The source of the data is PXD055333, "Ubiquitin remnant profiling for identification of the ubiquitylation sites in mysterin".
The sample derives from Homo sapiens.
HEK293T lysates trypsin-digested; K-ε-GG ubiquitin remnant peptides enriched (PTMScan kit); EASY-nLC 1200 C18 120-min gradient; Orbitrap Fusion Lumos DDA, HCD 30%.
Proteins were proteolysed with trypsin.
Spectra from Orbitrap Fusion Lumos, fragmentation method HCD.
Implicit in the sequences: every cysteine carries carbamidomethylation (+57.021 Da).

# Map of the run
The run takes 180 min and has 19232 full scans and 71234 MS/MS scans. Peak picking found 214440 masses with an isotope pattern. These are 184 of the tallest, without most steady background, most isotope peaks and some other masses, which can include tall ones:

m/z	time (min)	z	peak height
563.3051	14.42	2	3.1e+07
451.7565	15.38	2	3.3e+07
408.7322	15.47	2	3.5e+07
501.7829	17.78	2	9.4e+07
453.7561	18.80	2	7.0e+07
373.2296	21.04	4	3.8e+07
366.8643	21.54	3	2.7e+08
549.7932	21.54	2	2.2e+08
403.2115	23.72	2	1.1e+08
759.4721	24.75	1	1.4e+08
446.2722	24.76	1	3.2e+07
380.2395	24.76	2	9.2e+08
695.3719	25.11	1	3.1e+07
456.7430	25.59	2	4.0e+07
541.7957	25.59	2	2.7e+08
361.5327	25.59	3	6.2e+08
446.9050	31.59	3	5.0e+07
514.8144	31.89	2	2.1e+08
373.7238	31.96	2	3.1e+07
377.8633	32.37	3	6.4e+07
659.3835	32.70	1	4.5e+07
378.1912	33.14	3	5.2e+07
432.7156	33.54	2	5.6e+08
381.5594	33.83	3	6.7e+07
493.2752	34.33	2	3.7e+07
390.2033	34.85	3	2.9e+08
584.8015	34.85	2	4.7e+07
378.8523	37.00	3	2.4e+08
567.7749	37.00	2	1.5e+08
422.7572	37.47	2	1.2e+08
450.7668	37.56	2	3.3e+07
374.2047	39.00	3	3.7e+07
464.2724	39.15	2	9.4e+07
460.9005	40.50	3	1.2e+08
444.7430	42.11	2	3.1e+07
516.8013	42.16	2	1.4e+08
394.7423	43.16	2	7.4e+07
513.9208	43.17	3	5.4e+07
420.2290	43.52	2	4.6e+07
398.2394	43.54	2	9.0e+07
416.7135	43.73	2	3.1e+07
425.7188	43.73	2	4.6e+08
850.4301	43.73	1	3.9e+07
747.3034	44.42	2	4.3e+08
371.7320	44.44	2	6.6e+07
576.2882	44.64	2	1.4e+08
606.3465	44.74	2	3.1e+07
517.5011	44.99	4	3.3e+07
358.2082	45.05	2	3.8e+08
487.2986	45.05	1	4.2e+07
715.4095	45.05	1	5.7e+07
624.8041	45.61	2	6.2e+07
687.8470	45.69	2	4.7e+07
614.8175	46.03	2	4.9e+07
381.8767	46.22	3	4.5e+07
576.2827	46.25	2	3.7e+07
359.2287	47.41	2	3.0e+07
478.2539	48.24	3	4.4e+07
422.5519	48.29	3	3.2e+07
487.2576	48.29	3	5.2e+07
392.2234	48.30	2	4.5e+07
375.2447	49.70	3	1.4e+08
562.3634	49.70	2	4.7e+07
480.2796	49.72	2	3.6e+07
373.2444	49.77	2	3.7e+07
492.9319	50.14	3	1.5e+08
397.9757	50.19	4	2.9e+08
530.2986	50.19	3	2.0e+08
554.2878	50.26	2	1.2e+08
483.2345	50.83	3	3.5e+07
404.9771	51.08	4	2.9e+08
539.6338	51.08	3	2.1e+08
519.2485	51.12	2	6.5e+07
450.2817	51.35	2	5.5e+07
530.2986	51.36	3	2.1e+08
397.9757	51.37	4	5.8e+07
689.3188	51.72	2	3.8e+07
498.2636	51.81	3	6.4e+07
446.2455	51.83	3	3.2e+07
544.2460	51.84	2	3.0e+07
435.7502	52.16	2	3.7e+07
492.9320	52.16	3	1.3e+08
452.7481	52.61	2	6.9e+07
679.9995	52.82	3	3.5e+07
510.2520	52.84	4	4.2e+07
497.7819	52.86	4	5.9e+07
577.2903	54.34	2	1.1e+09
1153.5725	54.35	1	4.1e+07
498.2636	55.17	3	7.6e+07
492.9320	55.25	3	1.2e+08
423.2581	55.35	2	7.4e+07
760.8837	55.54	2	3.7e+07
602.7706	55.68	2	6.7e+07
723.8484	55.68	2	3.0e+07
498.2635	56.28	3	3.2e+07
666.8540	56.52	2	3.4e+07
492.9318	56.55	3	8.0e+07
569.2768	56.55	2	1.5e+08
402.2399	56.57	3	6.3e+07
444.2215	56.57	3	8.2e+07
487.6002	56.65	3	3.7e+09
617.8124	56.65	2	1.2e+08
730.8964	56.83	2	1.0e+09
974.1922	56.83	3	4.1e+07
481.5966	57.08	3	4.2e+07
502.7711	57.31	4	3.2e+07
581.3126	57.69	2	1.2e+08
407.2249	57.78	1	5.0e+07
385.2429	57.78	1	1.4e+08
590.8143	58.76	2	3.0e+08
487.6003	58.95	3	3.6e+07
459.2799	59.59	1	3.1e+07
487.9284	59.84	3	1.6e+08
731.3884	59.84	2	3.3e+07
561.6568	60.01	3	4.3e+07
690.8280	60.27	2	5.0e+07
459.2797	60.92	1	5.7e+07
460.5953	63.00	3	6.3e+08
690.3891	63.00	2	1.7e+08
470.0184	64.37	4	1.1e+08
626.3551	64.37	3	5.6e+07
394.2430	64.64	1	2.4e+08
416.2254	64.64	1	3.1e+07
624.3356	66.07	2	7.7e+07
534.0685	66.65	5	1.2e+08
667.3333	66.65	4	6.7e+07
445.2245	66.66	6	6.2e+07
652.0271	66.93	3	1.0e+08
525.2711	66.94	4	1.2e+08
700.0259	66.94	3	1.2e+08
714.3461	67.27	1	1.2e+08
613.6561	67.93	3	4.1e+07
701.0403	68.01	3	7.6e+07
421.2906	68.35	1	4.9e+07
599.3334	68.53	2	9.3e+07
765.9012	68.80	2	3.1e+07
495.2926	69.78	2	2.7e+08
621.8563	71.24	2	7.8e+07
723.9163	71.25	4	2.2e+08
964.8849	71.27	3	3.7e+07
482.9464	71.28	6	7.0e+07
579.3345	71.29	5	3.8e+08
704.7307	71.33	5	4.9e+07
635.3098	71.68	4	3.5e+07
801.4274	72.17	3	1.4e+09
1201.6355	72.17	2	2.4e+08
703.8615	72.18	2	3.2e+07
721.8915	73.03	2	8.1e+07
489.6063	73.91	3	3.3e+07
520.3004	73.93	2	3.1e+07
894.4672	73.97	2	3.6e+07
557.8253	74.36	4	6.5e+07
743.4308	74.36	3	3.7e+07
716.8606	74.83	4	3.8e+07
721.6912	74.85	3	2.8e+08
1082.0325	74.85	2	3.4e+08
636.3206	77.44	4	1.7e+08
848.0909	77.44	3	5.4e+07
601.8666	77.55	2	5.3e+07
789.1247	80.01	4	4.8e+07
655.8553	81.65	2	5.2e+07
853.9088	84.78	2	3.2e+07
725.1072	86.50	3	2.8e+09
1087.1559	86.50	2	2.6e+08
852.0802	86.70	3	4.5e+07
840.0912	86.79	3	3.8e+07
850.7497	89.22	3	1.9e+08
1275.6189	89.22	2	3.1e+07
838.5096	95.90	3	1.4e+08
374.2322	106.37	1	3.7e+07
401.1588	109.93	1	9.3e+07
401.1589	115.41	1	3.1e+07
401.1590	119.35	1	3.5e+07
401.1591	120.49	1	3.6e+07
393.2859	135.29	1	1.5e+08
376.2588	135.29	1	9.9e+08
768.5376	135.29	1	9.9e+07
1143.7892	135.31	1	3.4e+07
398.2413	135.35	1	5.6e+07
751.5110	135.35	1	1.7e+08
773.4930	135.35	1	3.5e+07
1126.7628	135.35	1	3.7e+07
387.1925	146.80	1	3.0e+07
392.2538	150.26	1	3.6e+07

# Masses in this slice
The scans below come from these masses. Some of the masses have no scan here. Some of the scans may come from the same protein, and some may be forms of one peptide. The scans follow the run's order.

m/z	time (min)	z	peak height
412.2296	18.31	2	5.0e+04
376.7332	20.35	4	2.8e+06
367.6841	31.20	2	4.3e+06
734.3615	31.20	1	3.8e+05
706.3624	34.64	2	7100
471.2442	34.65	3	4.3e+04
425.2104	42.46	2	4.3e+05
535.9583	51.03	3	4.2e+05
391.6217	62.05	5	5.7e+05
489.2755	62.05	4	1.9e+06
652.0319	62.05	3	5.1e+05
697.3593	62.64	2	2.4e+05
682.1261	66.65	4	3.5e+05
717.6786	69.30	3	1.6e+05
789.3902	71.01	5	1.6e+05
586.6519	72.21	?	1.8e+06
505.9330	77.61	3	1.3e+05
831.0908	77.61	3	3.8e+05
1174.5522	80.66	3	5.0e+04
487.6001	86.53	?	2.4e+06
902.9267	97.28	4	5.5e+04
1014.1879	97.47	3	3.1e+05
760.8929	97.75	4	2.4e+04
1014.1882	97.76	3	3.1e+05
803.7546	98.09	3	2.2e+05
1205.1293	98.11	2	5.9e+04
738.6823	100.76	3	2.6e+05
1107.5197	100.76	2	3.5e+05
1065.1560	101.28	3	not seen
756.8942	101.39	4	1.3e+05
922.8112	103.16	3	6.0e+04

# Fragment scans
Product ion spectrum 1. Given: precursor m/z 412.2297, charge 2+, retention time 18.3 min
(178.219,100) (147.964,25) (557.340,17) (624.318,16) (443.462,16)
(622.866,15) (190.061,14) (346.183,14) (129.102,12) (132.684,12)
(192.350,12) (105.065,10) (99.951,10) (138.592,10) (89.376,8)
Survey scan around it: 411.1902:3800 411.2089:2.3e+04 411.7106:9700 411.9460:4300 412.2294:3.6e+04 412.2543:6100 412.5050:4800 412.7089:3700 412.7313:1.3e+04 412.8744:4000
Peptide candidates:
  KAMAM[Oxidation]KK (40%)
  KAM[Oxidation]AMKK (20%)
Localization is not certain.
From: Heterogeneous nuclear ribonucleoprotein A/B (HNRNPAB, Q99729), if the peptide is right
Fragment assignments, taking the likeliest candidate: y1-H2O 129.102, y5 624.318

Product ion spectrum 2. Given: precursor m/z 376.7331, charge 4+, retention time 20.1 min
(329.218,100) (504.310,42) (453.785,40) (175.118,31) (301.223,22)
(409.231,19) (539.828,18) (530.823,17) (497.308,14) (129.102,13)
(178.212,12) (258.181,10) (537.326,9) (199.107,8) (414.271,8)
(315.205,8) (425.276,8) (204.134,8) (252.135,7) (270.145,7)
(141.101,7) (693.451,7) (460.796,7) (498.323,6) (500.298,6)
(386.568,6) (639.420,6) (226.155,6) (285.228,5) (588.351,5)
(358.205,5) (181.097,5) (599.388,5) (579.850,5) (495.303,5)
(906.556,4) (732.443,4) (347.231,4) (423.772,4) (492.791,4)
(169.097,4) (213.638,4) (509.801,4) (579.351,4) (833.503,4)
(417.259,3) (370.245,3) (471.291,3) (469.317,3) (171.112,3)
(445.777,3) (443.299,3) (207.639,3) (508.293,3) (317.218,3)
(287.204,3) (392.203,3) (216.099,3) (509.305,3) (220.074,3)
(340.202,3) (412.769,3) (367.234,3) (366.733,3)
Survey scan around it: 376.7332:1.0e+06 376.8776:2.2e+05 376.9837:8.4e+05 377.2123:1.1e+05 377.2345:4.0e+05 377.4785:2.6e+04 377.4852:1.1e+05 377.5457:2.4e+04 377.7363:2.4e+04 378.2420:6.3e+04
Peptide candidates: unidentified

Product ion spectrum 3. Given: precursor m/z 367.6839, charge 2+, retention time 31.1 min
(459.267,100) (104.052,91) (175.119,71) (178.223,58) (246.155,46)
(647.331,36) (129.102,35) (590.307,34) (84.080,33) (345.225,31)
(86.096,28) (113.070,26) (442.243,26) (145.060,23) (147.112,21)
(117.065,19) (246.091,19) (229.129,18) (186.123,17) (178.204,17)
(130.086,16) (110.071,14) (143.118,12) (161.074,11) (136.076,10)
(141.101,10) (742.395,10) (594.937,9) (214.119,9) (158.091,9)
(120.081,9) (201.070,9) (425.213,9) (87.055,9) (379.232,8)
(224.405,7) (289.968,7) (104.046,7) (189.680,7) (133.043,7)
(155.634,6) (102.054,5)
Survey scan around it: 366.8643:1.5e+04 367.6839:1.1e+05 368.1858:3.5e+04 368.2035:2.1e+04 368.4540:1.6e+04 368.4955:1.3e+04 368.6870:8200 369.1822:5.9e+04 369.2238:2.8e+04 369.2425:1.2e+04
Peptide candidates:
  SGMNVAR (98%)
From: Pyruvate kinase PKM (PKM, P14618)
Fragment assignments: immonium N 87.055, immonium M 104.052, a2 117.065, b2 145.060, y1-NH3 158.091, y1 175.119, internal NV-CO 186.123, internal NV 214.119, y2-NH3 229.129, internal MN 246.091, y2 246.155, y3 345.225, y4-NH3 442.243, y4 459.267, y5 590.307, y6 647.331

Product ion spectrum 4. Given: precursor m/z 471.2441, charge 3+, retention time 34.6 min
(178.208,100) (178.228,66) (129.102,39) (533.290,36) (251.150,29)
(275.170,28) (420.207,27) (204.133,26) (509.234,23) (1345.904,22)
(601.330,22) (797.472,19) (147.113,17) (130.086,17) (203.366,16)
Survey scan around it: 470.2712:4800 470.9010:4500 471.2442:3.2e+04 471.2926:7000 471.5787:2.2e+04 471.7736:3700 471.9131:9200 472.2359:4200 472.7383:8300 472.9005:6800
Peptide candidates:
  HLEEK[GG]QLSEGK (99%)
From: Gem-associated protein 5 (GEMIN5, Q8TEQ6)
Fragment assignments: y1-H2O 129.102, y1-NH3 130.086, y1 147.113, y2 204.133, b2 251.150, y4 420.207, b4 509.234, y5 533.290

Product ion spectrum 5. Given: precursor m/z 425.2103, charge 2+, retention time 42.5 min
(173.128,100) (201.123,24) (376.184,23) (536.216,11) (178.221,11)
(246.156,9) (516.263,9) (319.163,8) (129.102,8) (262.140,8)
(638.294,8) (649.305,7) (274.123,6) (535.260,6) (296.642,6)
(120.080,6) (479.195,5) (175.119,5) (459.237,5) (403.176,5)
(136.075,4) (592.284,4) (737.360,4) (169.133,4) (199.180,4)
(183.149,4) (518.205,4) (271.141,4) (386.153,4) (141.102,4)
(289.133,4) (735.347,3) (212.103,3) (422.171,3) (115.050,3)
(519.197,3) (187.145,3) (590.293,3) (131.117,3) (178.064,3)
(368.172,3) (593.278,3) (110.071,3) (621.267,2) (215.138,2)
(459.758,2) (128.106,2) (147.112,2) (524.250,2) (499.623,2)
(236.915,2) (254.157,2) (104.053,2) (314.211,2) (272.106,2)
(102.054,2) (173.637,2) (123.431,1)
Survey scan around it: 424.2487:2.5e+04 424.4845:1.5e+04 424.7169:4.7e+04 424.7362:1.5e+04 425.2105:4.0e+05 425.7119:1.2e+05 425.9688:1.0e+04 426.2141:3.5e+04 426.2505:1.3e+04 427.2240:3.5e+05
Peptide candidates:
  KELGCDK (90%)
From: DmX-like protein 1 (DMXL1, Q9Y485)
Fragment assignments: immonium E 102.054, y1-H2O 129.102, y1 147.112, y2 262.140, y5^2+ 296.642, y3 422.171, y4 479.195, y5 592.284

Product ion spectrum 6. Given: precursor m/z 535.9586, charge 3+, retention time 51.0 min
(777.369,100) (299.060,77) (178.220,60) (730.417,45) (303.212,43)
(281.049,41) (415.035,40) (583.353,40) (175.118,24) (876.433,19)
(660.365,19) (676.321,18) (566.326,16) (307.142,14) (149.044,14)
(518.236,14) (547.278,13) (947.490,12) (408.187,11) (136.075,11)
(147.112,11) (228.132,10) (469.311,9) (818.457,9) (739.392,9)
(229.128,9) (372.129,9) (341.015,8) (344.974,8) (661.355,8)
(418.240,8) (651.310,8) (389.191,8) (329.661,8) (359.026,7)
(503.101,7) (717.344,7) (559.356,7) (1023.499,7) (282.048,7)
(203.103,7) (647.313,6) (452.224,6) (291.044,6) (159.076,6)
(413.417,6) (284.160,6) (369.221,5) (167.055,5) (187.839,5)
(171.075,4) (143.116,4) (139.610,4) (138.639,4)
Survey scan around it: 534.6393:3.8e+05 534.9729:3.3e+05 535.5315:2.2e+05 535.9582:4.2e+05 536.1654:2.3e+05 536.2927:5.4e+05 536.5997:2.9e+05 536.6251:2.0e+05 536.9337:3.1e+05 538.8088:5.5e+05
Peptide candidates:
  KGVAINFVTEEDKR (99%)
From: Eukaryotic initiation factor 4A-II (EIF4A2, Q14240)
Fragment assignments: y1 175.118, internal IN 228.132, y2 303.212, y5-H2O^2+ 329.661, y6^2+ 389.191, y3 418.240, b5 469.311, y4 547.278, b6-NH3 566.326, b6 583.353, y5 676.321, b7 730.417, y13^2+ 739.392, y6 777.369, y7 876.433, y8 1023.499

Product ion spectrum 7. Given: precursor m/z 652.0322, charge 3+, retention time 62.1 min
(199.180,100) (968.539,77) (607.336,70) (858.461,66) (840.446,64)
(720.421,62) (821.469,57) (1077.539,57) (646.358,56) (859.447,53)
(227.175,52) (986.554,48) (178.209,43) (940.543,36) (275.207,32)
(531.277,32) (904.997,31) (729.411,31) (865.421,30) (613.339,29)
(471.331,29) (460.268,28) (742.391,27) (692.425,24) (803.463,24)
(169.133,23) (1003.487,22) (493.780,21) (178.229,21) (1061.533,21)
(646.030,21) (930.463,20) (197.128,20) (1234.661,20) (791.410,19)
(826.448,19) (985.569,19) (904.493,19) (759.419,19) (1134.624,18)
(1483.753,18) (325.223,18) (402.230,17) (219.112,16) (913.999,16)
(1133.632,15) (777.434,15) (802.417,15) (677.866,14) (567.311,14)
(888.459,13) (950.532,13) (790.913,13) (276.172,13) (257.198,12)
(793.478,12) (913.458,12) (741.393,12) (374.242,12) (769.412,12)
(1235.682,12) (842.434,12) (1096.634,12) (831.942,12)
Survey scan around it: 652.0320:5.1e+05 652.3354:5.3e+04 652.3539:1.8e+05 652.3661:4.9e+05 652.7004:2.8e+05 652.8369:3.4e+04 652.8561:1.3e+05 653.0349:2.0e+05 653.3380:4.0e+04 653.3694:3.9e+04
Peptide candidates:
  RGFVFITFKEEEPVKK (99%)
From: Heterogeneous nuclear ribonucleoprotein A/B (HNRNPAB, Q99729)
Fragment assignments: internal PV-CO 169.133, internal PV 197.128, y2-H2O 257.198, y2 275.207, internal FK 276.172, internal PVK 325.223, b7-H2O^2+ 402.230, b4 460.268, y4 471.331, y8^2+ 493.780, y9^2+ 567.311, b5 607.336, b10^2+ 613.339, precursor-H2O^3+ 646.030, precursor-NH3^3+ 646.358, b11^2+ 677.866, a6 692.425, b6 720.421, y6 729.411, b12^2+ 742.391, b13^2+ 790.913, b13^2+ 13C 791.410, a7 793.478, b7-H2O 803.463, b7 821.469, b14-NH3^2+ 831.942, b14^2+ 840.446, y7 858.461, b15^2+ 904.493, b15^2+ 13C 904.997, a8 940.543, b8-H2O 950.532, b8 968.539, y8 986.554, b9 1096.634, y9 1133.632, y10 1234.661, b12 1483.753

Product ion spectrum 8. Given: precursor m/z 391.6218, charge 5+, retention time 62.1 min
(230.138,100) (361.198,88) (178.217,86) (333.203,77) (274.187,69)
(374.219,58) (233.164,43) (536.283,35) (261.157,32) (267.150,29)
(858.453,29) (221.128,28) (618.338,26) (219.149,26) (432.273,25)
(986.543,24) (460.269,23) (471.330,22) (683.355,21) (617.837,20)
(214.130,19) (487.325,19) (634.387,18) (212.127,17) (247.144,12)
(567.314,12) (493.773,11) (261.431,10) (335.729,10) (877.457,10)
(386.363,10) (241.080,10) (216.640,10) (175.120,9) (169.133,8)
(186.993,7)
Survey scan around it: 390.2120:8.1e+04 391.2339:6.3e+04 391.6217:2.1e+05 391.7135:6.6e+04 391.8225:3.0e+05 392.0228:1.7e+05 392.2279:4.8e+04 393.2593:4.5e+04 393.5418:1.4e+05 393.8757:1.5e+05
Same neutral mass as scan 7, in a different charge state and at about the same time. The peaks in common include that scan's b4, y4, y7, y8, y8^2+ and y9^2+.
Peptide candidates:
  RGFVFITFKEEEPVKK (99%)
From: Heterogeneous nuclear ribonucleoprotein A/B (HNRNPAB, Q99729)
Fragment assignments: b2 214.130, a3 333.203, b3 361.198, a4 432.273, b4 460.269, y4 471.330, y8^2+ 493.773, y9^2+ 567.314, y10^2+ 617.837, y10^2+ 13C 618.338, y7 858.453, y8 986.543

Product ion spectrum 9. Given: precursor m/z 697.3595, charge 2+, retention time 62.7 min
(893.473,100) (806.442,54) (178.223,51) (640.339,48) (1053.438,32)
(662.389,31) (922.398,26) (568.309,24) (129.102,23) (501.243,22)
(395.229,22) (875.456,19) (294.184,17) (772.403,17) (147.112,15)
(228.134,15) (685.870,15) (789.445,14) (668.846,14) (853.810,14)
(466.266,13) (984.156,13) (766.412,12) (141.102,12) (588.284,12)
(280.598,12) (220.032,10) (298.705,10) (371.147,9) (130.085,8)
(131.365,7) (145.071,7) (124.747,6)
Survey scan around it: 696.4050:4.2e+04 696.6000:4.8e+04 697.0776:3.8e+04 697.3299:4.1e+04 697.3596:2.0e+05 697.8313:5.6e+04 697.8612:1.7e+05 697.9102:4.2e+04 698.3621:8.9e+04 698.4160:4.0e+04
Peptide candidates:
  [Gln->pyro-Glu]-QFK[GG]SGSPVATFK (99%)
From: Glutamate-rich WD repeat-containing protein 1 (GRWD1, Q9BQ67)
Fragment assignments: y1-H2O 129.102, y1-NH3 130.085, y1 147.112, y2 294.184, y3 395.229, y4 466.266, b3 501.243, y10^2+ 568.309, b4 588.284, y6 662.389, y8 806.442, y9-H2O 875.456, y9 893.473

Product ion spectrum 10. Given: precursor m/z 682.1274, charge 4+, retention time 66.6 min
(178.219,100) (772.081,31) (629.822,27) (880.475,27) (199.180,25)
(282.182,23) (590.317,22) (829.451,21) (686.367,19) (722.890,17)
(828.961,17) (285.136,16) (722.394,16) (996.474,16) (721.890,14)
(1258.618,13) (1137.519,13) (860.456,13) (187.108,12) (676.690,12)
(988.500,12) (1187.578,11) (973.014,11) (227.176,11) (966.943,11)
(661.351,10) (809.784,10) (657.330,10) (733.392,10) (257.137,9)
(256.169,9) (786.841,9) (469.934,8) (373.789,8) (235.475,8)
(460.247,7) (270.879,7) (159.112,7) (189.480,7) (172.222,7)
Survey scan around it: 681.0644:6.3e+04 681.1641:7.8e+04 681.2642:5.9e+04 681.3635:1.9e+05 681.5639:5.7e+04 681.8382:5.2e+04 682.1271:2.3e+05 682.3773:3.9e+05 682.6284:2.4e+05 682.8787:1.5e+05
Peptide candidates:
  VSLIK[GG]QSAQLTALAAQQQAAGKEEK (90%)
From: Synapse-associated protein 1 (SYAP1, Q96A49)
Fragment assignments: a2 159.112, b2 187.108, b3-H2O 282.182, y5 590.317, y12^2+ 629.822, y6 661.351, y13^2+ 686.367, y14^2+ 721.890, y14^2+ 13C 722.394, y14^2+ 13C2 722.890, y16^2+ 828.961, y8 860.456, y9 988.500, y12 1258.618

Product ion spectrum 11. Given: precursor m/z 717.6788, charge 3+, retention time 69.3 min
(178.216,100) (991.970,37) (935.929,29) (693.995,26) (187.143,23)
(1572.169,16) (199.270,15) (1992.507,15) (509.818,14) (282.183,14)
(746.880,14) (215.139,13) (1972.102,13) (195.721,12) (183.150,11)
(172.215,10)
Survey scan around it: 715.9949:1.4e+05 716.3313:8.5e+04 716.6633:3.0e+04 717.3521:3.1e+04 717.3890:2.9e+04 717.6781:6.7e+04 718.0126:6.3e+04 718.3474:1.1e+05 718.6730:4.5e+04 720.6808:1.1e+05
Peptide candidates: unidentified

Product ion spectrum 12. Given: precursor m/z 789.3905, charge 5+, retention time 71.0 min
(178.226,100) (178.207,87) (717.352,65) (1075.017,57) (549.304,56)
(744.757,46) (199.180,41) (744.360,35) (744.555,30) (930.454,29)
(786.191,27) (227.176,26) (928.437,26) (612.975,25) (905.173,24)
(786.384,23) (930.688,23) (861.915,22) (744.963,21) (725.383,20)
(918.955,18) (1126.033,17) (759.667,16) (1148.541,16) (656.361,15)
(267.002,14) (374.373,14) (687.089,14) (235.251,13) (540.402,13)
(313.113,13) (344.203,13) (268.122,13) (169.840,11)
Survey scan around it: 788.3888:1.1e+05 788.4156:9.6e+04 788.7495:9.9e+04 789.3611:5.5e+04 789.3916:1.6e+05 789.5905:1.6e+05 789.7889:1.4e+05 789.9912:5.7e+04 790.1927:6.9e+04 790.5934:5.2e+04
Peptide candidates:
  LLTGDCQK[GG]NIHLWTPTDGGSWHVDQRPFVGHTR (60%)
From: Glutamate-rich WD repeat-containing protein 1 (GRWD1, Q9BQ67), if the peptide is right
Fragment assignments: a2 199.180, b2 227.176, y9^2+ 549.304, y11^2+ 656.361, y19^2+ 1075.017, y28^3+ 1148.541

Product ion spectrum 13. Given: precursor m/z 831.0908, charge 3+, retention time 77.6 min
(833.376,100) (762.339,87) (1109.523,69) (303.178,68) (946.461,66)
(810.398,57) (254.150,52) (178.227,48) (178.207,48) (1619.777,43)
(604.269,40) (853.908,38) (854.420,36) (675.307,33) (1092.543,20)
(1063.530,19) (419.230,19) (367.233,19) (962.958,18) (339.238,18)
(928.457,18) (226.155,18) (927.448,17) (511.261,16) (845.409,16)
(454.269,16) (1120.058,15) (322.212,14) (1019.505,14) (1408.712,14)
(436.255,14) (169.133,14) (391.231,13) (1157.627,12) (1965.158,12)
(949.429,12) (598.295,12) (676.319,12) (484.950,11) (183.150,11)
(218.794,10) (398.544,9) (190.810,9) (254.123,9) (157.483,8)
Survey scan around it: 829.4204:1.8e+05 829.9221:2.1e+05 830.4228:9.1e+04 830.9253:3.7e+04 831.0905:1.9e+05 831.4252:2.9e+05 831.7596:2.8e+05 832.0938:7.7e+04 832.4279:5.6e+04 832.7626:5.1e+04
Peptide candidates:
  GPVLSLAFSPNGK[GG]YLASAGEDQR (99%)
From: TAF5-like RNA polymerase II p300/CBP-associated factor-associated factor 65 kDa subunit 5L (TAF5L, O75529)
Fragment assignments: a3 226.155, b3 254.150, y2 303.178, a4 339.238, b4 367.233, internal SLAF 419.230, b5-H2O 436.255, b5 454.269, internal PNGK[GG] 511.261, y5 604.269, y6 675.307, y7 762.339, y14^2+ 810.398, y8 833.376, y15^2+ 853.908, y16^2+ 927.448, y9-H2O 928.457, y9 946.461, y17^2+ 962.958, y18^2+ 1019.505, y10 1109.523, y14 1619.777

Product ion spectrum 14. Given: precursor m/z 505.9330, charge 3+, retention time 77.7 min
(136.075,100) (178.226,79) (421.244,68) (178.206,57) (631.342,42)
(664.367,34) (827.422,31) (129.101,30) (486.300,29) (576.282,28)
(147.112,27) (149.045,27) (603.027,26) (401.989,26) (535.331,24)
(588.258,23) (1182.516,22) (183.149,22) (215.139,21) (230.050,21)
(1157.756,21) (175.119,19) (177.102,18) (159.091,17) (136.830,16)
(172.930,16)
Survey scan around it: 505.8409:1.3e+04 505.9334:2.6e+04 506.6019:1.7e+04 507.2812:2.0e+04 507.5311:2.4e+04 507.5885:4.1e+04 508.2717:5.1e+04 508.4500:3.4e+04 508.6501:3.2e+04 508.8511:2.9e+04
Peptide candidates:
  GFKDQIYEIFQK (90%)
From: Eukaryotic initiation factor 4A-II (EIF4A2, Q14240)
Fragment assignments: y1-H2O 129.101, immonium Y 136.075, y1 147.112, a2 177.102, y4 535.331, b5 576.282, y5 664.367, y6 827.422

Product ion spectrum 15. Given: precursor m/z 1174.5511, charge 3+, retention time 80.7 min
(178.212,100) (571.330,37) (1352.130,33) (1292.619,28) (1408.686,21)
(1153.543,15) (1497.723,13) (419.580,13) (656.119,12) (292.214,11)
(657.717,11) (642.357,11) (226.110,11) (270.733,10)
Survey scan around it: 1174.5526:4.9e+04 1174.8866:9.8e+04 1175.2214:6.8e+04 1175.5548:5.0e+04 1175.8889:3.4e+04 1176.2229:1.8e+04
Peptide candidates:
  NSSAQAFLGPENPEEPYLDGINYNCVAPGK[GG]R (60%)
From: Structural maintenance of chromosomes protein 1A (SMC1A, Q14683), if the peptide is right
Fragment assignments: y4 571.330, y5 642.357, y19^2+ 1153.543, y10 1292.619, y23^2+ 1352.130, y24^2+ 1408.686

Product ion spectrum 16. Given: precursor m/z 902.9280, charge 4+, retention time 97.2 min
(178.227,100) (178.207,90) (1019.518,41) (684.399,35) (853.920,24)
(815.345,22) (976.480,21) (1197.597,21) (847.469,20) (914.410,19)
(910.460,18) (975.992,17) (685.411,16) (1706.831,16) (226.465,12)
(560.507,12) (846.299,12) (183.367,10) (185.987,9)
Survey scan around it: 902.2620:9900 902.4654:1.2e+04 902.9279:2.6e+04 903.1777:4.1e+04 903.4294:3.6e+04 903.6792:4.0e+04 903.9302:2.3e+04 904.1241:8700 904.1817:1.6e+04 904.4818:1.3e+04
Peptide candidates:
  AEGSDVANAVLDGADCIMLSGETAK[GG]GDYPLEAVR (60%)
From: Pyruvate kinase PKM (PKM, P14618), if the peptide is right
Fragment assignments: y6 684.399, b9 815.345, y7 847.469, y15^2+ 853.920, y16^2+ 910.460, b10 914.410, y17^2+ 975.992, y9 1019.518, y15 1706.831

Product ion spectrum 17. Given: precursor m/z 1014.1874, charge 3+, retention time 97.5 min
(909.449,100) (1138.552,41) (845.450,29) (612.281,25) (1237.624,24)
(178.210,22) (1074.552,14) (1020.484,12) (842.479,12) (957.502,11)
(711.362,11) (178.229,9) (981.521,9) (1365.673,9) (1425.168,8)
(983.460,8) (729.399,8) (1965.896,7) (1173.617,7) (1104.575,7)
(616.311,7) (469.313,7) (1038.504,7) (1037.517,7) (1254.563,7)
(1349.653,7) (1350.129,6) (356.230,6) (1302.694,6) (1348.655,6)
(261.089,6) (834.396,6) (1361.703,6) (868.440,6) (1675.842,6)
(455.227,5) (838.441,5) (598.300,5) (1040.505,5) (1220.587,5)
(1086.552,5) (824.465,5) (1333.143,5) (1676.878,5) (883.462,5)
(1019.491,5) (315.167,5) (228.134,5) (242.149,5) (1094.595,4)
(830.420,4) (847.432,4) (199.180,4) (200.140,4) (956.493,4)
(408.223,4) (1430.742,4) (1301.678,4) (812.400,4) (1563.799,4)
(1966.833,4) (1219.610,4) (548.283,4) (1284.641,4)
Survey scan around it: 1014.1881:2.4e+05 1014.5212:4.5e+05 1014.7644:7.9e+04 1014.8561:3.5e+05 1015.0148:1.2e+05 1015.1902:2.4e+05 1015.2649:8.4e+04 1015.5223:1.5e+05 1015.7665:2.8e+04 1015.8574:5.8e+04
Peptide candidates:
  EMLK[GG]LLDFGSLSNLQVTQPTVGM[Oxidation]NFK (99%)
From: Small ribosomal subunit protein eS17 (RPS17, P08708)
Fragment assignments: internal NL-CO 200.140, internal NL 228.134, internal LQ 242.149, b2 261.089, internal LSN 315.167, internal LK[GG] 356.230, y3 408.223, y8^2+ 455.227, internal LK[GG]L 469.313, y5-CH4SO 548.283, b4-H2O 598.300, y5 612.281, b4 616.311, b5 729.399, y7 812.400, b6-H2O 824.465, b14^2+ 838.441, b6 842.479, y8-CH4SO 845.450, y8 909.449, b7 957.502, y9-H2O 1019.491, y9-NH3 1020.484, y9 1037.517, y10-CH4SO 1074.552, b8-H2O 1086.552, b8 1104.575, y10 1138.552, y11-H2O 1219.610, y11-NH3 1220.587, y11 1237.624, y12-CH4SO 1301.678, y12-NH3 1348.655, y12-NH3 13C 1349.653, b11 1361.703, y12 1365.673, b12-H2O 1430.742

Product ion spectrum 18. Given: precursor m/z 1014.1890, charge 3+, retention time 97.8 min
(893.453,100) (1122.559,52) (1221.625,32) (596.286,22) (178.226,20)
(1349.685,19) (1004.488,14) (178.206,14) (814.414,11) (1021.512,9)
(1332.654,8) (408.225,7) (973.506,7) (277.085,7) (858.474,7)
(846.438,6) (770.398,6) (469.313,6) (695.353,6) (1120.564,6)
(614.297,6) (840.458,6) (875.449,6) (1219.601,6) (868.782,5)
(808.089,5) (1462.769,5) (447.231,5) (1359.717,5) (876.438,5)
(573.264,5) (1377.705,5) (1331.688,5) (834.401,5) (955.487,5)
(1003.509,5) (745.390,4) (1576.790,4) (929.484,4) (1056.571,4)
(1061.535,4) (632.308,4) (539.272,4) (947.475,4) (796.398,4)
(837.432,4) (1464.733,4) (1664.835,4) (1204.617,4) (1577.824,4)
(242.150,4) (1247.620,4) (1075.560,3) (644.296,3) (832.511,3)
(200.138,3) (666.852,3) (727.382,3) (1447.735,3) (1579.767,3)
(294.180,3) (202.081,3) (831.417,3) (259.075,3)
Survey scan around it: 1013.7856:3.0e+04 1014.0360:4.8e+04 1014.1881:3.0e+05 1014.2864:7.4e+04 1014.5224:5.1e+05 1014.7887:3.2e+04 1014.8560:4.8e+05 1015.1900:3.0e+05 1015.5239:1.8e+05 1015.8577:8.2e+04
Peptide candidates:
  EM[Oxidation]LK[GG]LLDFGSLSNLQVTQPTVGMNFK (99%)
From: Small ribosomal subunit protein eS17 (RPS17, P08708)
Fragment assignments: internal SN 202.081, internal LQ 242.150, b2-H2O 259.075, b2 277.085, y2 294.180, y3 408.225, y8^2+ 447.231, internal LK[GG]L 469.313, y5 596.286, b4-H2O 614.297, b4 632.308, y6 695.353, b5-H2O 727.382, b5 745.390, y7 796.398, b14-H2O^2+ 837.432, b6-H2O 840.458, b14^2+ 846.438, b6 858.474, y8-H2O 875.449, y8-NH3 876.438, y8 893.453, b7-H2O 955.487, b7 973.506, y9-H2O 1003.509, y9-NH3 1004.488, y9 1021.512, b8-CH4SO 1056.571, b8 1120.564, y10 1122.559, y11 1221.625, y12-H2O 1331.688, y12-NH3 1332.654, y12 1349.685, b11 1377.705, b25^2+ 1447.735, y13 1462.769, b12 1464.733

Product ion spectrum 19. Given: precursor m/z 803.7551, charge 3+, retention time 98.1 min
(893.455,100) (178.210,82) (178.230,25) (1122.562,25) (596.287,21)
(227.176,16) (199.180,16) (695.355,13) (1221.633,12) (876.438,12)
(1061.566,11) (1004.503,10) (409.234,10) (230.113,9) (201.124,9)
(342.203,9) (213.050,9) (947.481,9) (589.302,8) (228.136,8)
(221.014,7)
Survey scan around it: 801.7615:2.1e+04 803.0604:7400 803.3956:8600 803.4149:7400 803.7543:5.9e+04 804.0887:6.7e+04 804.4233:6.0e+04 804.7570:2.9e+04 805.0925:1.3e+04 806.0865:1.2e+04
Relative to scan 18, this peptide measures about 631.30 Da lighter. The peaks in common include that scan's y5, y6, y8, y10 and y11. Moved by the same mass: scan 18's b6 to 227.176 (b2 here), b7 to 342.203 (b3 here).
Peptide candidates:
  LLDFGSLSNLQVTQPTVGMNFK (90%)
From: Small ribosomal subunit protein eS17 (RPS17, P08708)
Fragment assignments: a2 199.180, internal SL 201.124, b2 227.176, internal NL 228.136, internal TQ 230.113, b3 342.203, y5 596.287, y6 695.355, y8 893.455, b9 947.481, y10 1122.562, y11 1221.633

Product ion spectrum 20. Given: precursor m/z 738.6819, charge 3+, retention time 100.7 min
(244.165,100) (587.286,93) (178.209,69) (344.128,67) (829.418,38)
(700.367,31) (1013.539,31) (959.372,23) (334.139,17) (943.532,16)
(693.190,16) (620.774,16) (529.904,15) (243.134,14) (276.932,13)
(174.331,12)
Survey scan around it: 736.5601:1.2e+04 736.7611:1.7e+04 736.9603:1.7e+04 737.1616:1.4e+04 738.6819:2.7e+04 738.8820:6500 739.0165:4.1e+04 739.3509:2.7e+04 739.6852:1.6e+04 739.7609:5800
Peptide candidates:
  EYFGEFGEIEAIELPMDPK (90%)
From: Heterogeneous nuclear ribonucleoprotein A/B (HNRNPAB, Q99729)
Fragment assignments: internal EI 243.134, y2 244.165, internal FGE 334.139, internal PMD 344.128, y5 587.286, y6 700.367, y7 829.418, b8 959.372, y9 1013.539

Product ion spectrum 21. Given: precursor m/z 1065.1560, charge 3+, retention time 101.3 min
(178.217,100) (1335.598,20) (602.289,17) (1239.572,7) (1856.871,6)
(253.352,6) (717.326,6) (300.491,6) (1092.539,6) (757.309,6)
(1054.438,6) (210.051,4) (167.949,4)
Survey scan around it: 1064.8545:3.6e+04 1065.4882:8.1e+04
Peptide candidates:
  STFFNVLTNSQASAENFPFCTIDPNESR (60%)
From: Obg-like ATPase 1 (OLA1, Q9NTK5), if the peptide is right
Fragment assignments: y5 602.289, y6 717.326, y11 1335.598

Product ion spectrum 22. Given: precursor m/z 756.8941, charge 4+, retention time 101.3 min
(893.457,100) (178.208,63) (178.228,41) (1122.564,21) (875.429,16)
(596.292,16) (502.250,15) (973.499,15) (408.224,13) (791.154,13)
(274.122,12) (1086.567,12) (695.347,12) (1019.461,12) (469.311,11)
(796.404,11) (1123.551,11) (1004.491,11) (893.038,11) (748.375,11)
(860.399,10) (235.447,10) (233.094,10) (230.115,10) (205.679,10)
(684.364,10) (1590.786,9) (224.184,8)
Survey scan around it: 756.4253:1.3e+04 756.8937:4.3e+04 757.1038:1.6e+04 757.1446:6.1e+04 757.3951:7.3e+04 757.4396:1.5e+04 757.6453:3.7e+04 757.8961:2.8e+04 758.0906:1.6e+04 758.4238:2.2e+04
Against scan 17, this peptide measures about 15.99 Da lighter. Recurring here: scan 17's y3. Moved by the same mass: scan 17's y5 to 596.292, y7 to 796.404, y8 to 893.457, y10 to 1122.564.
Peptide candidates:
  EMLK[GG]LLDFGSLSNLQVTQPTVGMNFK (60%)
From: Small ribosomal subunit protein eS17 (RPS17, P08708), if the peptide is right
Fragment assignments: internal TQ 230.115, a2 233.094, y3 408.224, internal LK[GG]L 469.311, y9-H2O^2+ 502.250, y5 596.292, y6 695.347, y7 796.404, y8 893.457, y9-NH3 1004.491, b8-H2O 1086.567, y10 1122.564

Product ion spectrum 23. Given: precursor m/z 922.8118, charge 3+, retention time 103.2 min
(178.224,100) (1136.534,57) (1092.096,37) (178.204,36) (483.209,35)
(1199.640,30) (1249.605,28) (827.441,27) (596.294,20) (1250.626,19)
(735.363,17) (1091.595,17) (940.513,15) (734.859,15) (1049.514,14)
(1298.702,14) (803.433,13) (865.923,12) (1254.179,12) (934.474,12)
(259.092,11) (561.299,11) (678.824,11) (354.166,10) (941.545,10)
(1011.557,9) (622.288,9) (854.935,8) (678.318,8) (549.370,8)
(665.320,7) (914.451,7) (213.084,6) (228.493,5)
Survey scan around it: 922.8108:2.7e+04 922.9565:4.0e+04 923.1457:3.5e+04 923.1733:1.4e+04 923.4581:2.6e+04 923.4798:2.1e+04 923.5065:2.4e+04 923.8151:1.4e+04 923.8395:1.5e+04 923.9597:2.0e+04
Peptide candidates:
  ELHWHPQCPGLLVSTALSGFTIFR (90%)
From: Glutamate-rich WD repeat-containing protein 1 (GRWD1, Q9BQ67)
Fragment assignments: b11^2+ 678.318, b11^2+ 13C 678.824, b12^2+ 734.859, b12^2+ 13C 735.363, y7 827.441, y8 940.513, y9 1011.557, y11 1199.640, y12 1298.702

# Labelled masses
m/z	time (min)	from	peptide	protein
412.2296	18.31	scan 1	KAMAM[Oxidation]KK (only a guess)	HNRNPAB, if the peptide is right
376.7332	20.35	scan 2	not assigned	-
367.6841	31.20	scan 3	SGMNVAR	PKM
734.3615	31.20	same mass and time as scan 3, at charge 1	SGMNVAR	PKM
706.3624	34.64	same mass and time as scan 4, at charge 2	HLEEK[GG]QLSEGK	GEMIN5
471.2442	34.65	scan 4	HLEEK[GG]QLSEGK	GEMIN5
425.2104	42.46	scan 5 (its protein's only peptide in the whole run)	KELGCDK	DMXL1 (rests on one peptide)
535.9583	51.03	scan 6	KGVAINFVTEEDKR	EIF4A2
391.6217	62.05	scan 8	RGFVFITFKEEEPVKK	HNRNPAB
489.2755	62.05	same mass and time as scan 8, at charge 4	RGFVFITFKEEEPVKK	HNRNPAB
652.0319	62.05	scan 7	RGFVFITFKEEEPVKK	HNRNPAB
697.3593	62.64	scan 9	[Gln->pyro-Glu]-QFK[GG]SGSPVATFK	GRWD1
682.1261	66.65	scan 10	VSLIK[GG]QSAQLTALAAQQQAAGKEEK	SYAP1
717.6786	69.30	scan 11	not assigned	-
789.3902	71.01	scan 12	LLTGDCQK[GG]NIHLWTPTDGGSWHVDQRPFVGHTR (uncertain)	GRWD1, if the peptide is right
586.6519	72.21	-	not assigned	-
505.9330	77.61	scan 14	GFKDQIYEIFQK	EIF4A2
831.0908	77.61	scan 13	GPVLSLAFSPNGK[GG]YLASAGEDQR	TAF5L
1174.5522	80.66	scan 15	NSSAQAFLGPENPEEPYLDGINYNCVAPGK[GG]R (uncertain)	SMC1A, if the peptide is right
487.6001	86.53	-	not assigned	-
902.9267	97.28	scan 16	AEGSDVANAVLDGADCIMLSGETAK[GG]GDYPLEAVR (uncertain)	PKM, if the peptide is right
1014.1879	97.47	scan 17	EMLK[GG]LLDFGSLSNLQVTQPTVGM[Oxidation]NFK	RPS17
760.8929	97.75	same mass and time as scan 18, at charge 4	EM[Oxidation]LK[GG]LLDFGSLSNLQVTQPTVGMNFK	RPS17
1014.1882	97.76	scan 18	EM[Oxidation]LK[GG]LLDFGSLSNLQVTQPTVGMNFK	RPS17
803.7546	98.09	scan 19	LLDFGSLSNLQVTQPTVGMNFK	RPS17
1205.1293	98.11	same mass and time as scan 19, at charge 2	LLDFGSLSNLQVTQPTVGMNFK	RPS17
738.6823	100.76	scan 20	EYFGEFGEIEAIELPMDPK	HNRNPAB
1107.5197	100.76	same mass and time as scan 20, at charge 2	EYFGEFGEIEAIELPMDPK	HNRNPAB
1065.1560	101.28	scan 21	STFFNVLTNSQASAENFPFCTIDPNESR (uncertain)	OLA1, if the peptide is right
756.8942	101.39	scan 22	EMLK[GG]LLDFGSLSNLQVTQPTVGMNFK (uncertain)	RPS17, if the peptide is right
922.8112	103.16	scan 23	ELHWHPQCPGLLVSTALSGFTIFR	GRWD1

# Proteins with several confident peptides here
- Scans 6 and 14: 2 peptides of Eukaryotic initiation factor 4A-II (EIF4A2, Q14240). These scans cover residues 192-203 and 370-383 of its 407 residues.
- Scans 7, 8 and 20: 2 peptides of Heterogeneous nuclear ribonucleoprotein A/B (HNRNPAB, Q99729). These scans cover residues 172-190 and 195-210 of its 332 residues. Scan 1 may belong here too.
- Scans 9 and 23: 2 peptides of Glutamate-rich WD repeat-containing protein 1 (GRWD1, Q9BQ67). These scans cover residues 339-350 and 419-442 of its 446 residues. Scan 12 may belong here too.
- Scans 17, 18 and 19: 2 peptides of Small ribosomal subunit protein eS17 (RPS17, P08708). These scans cover residues 104-129 of its 135 residues. Scan 22 may belong here too.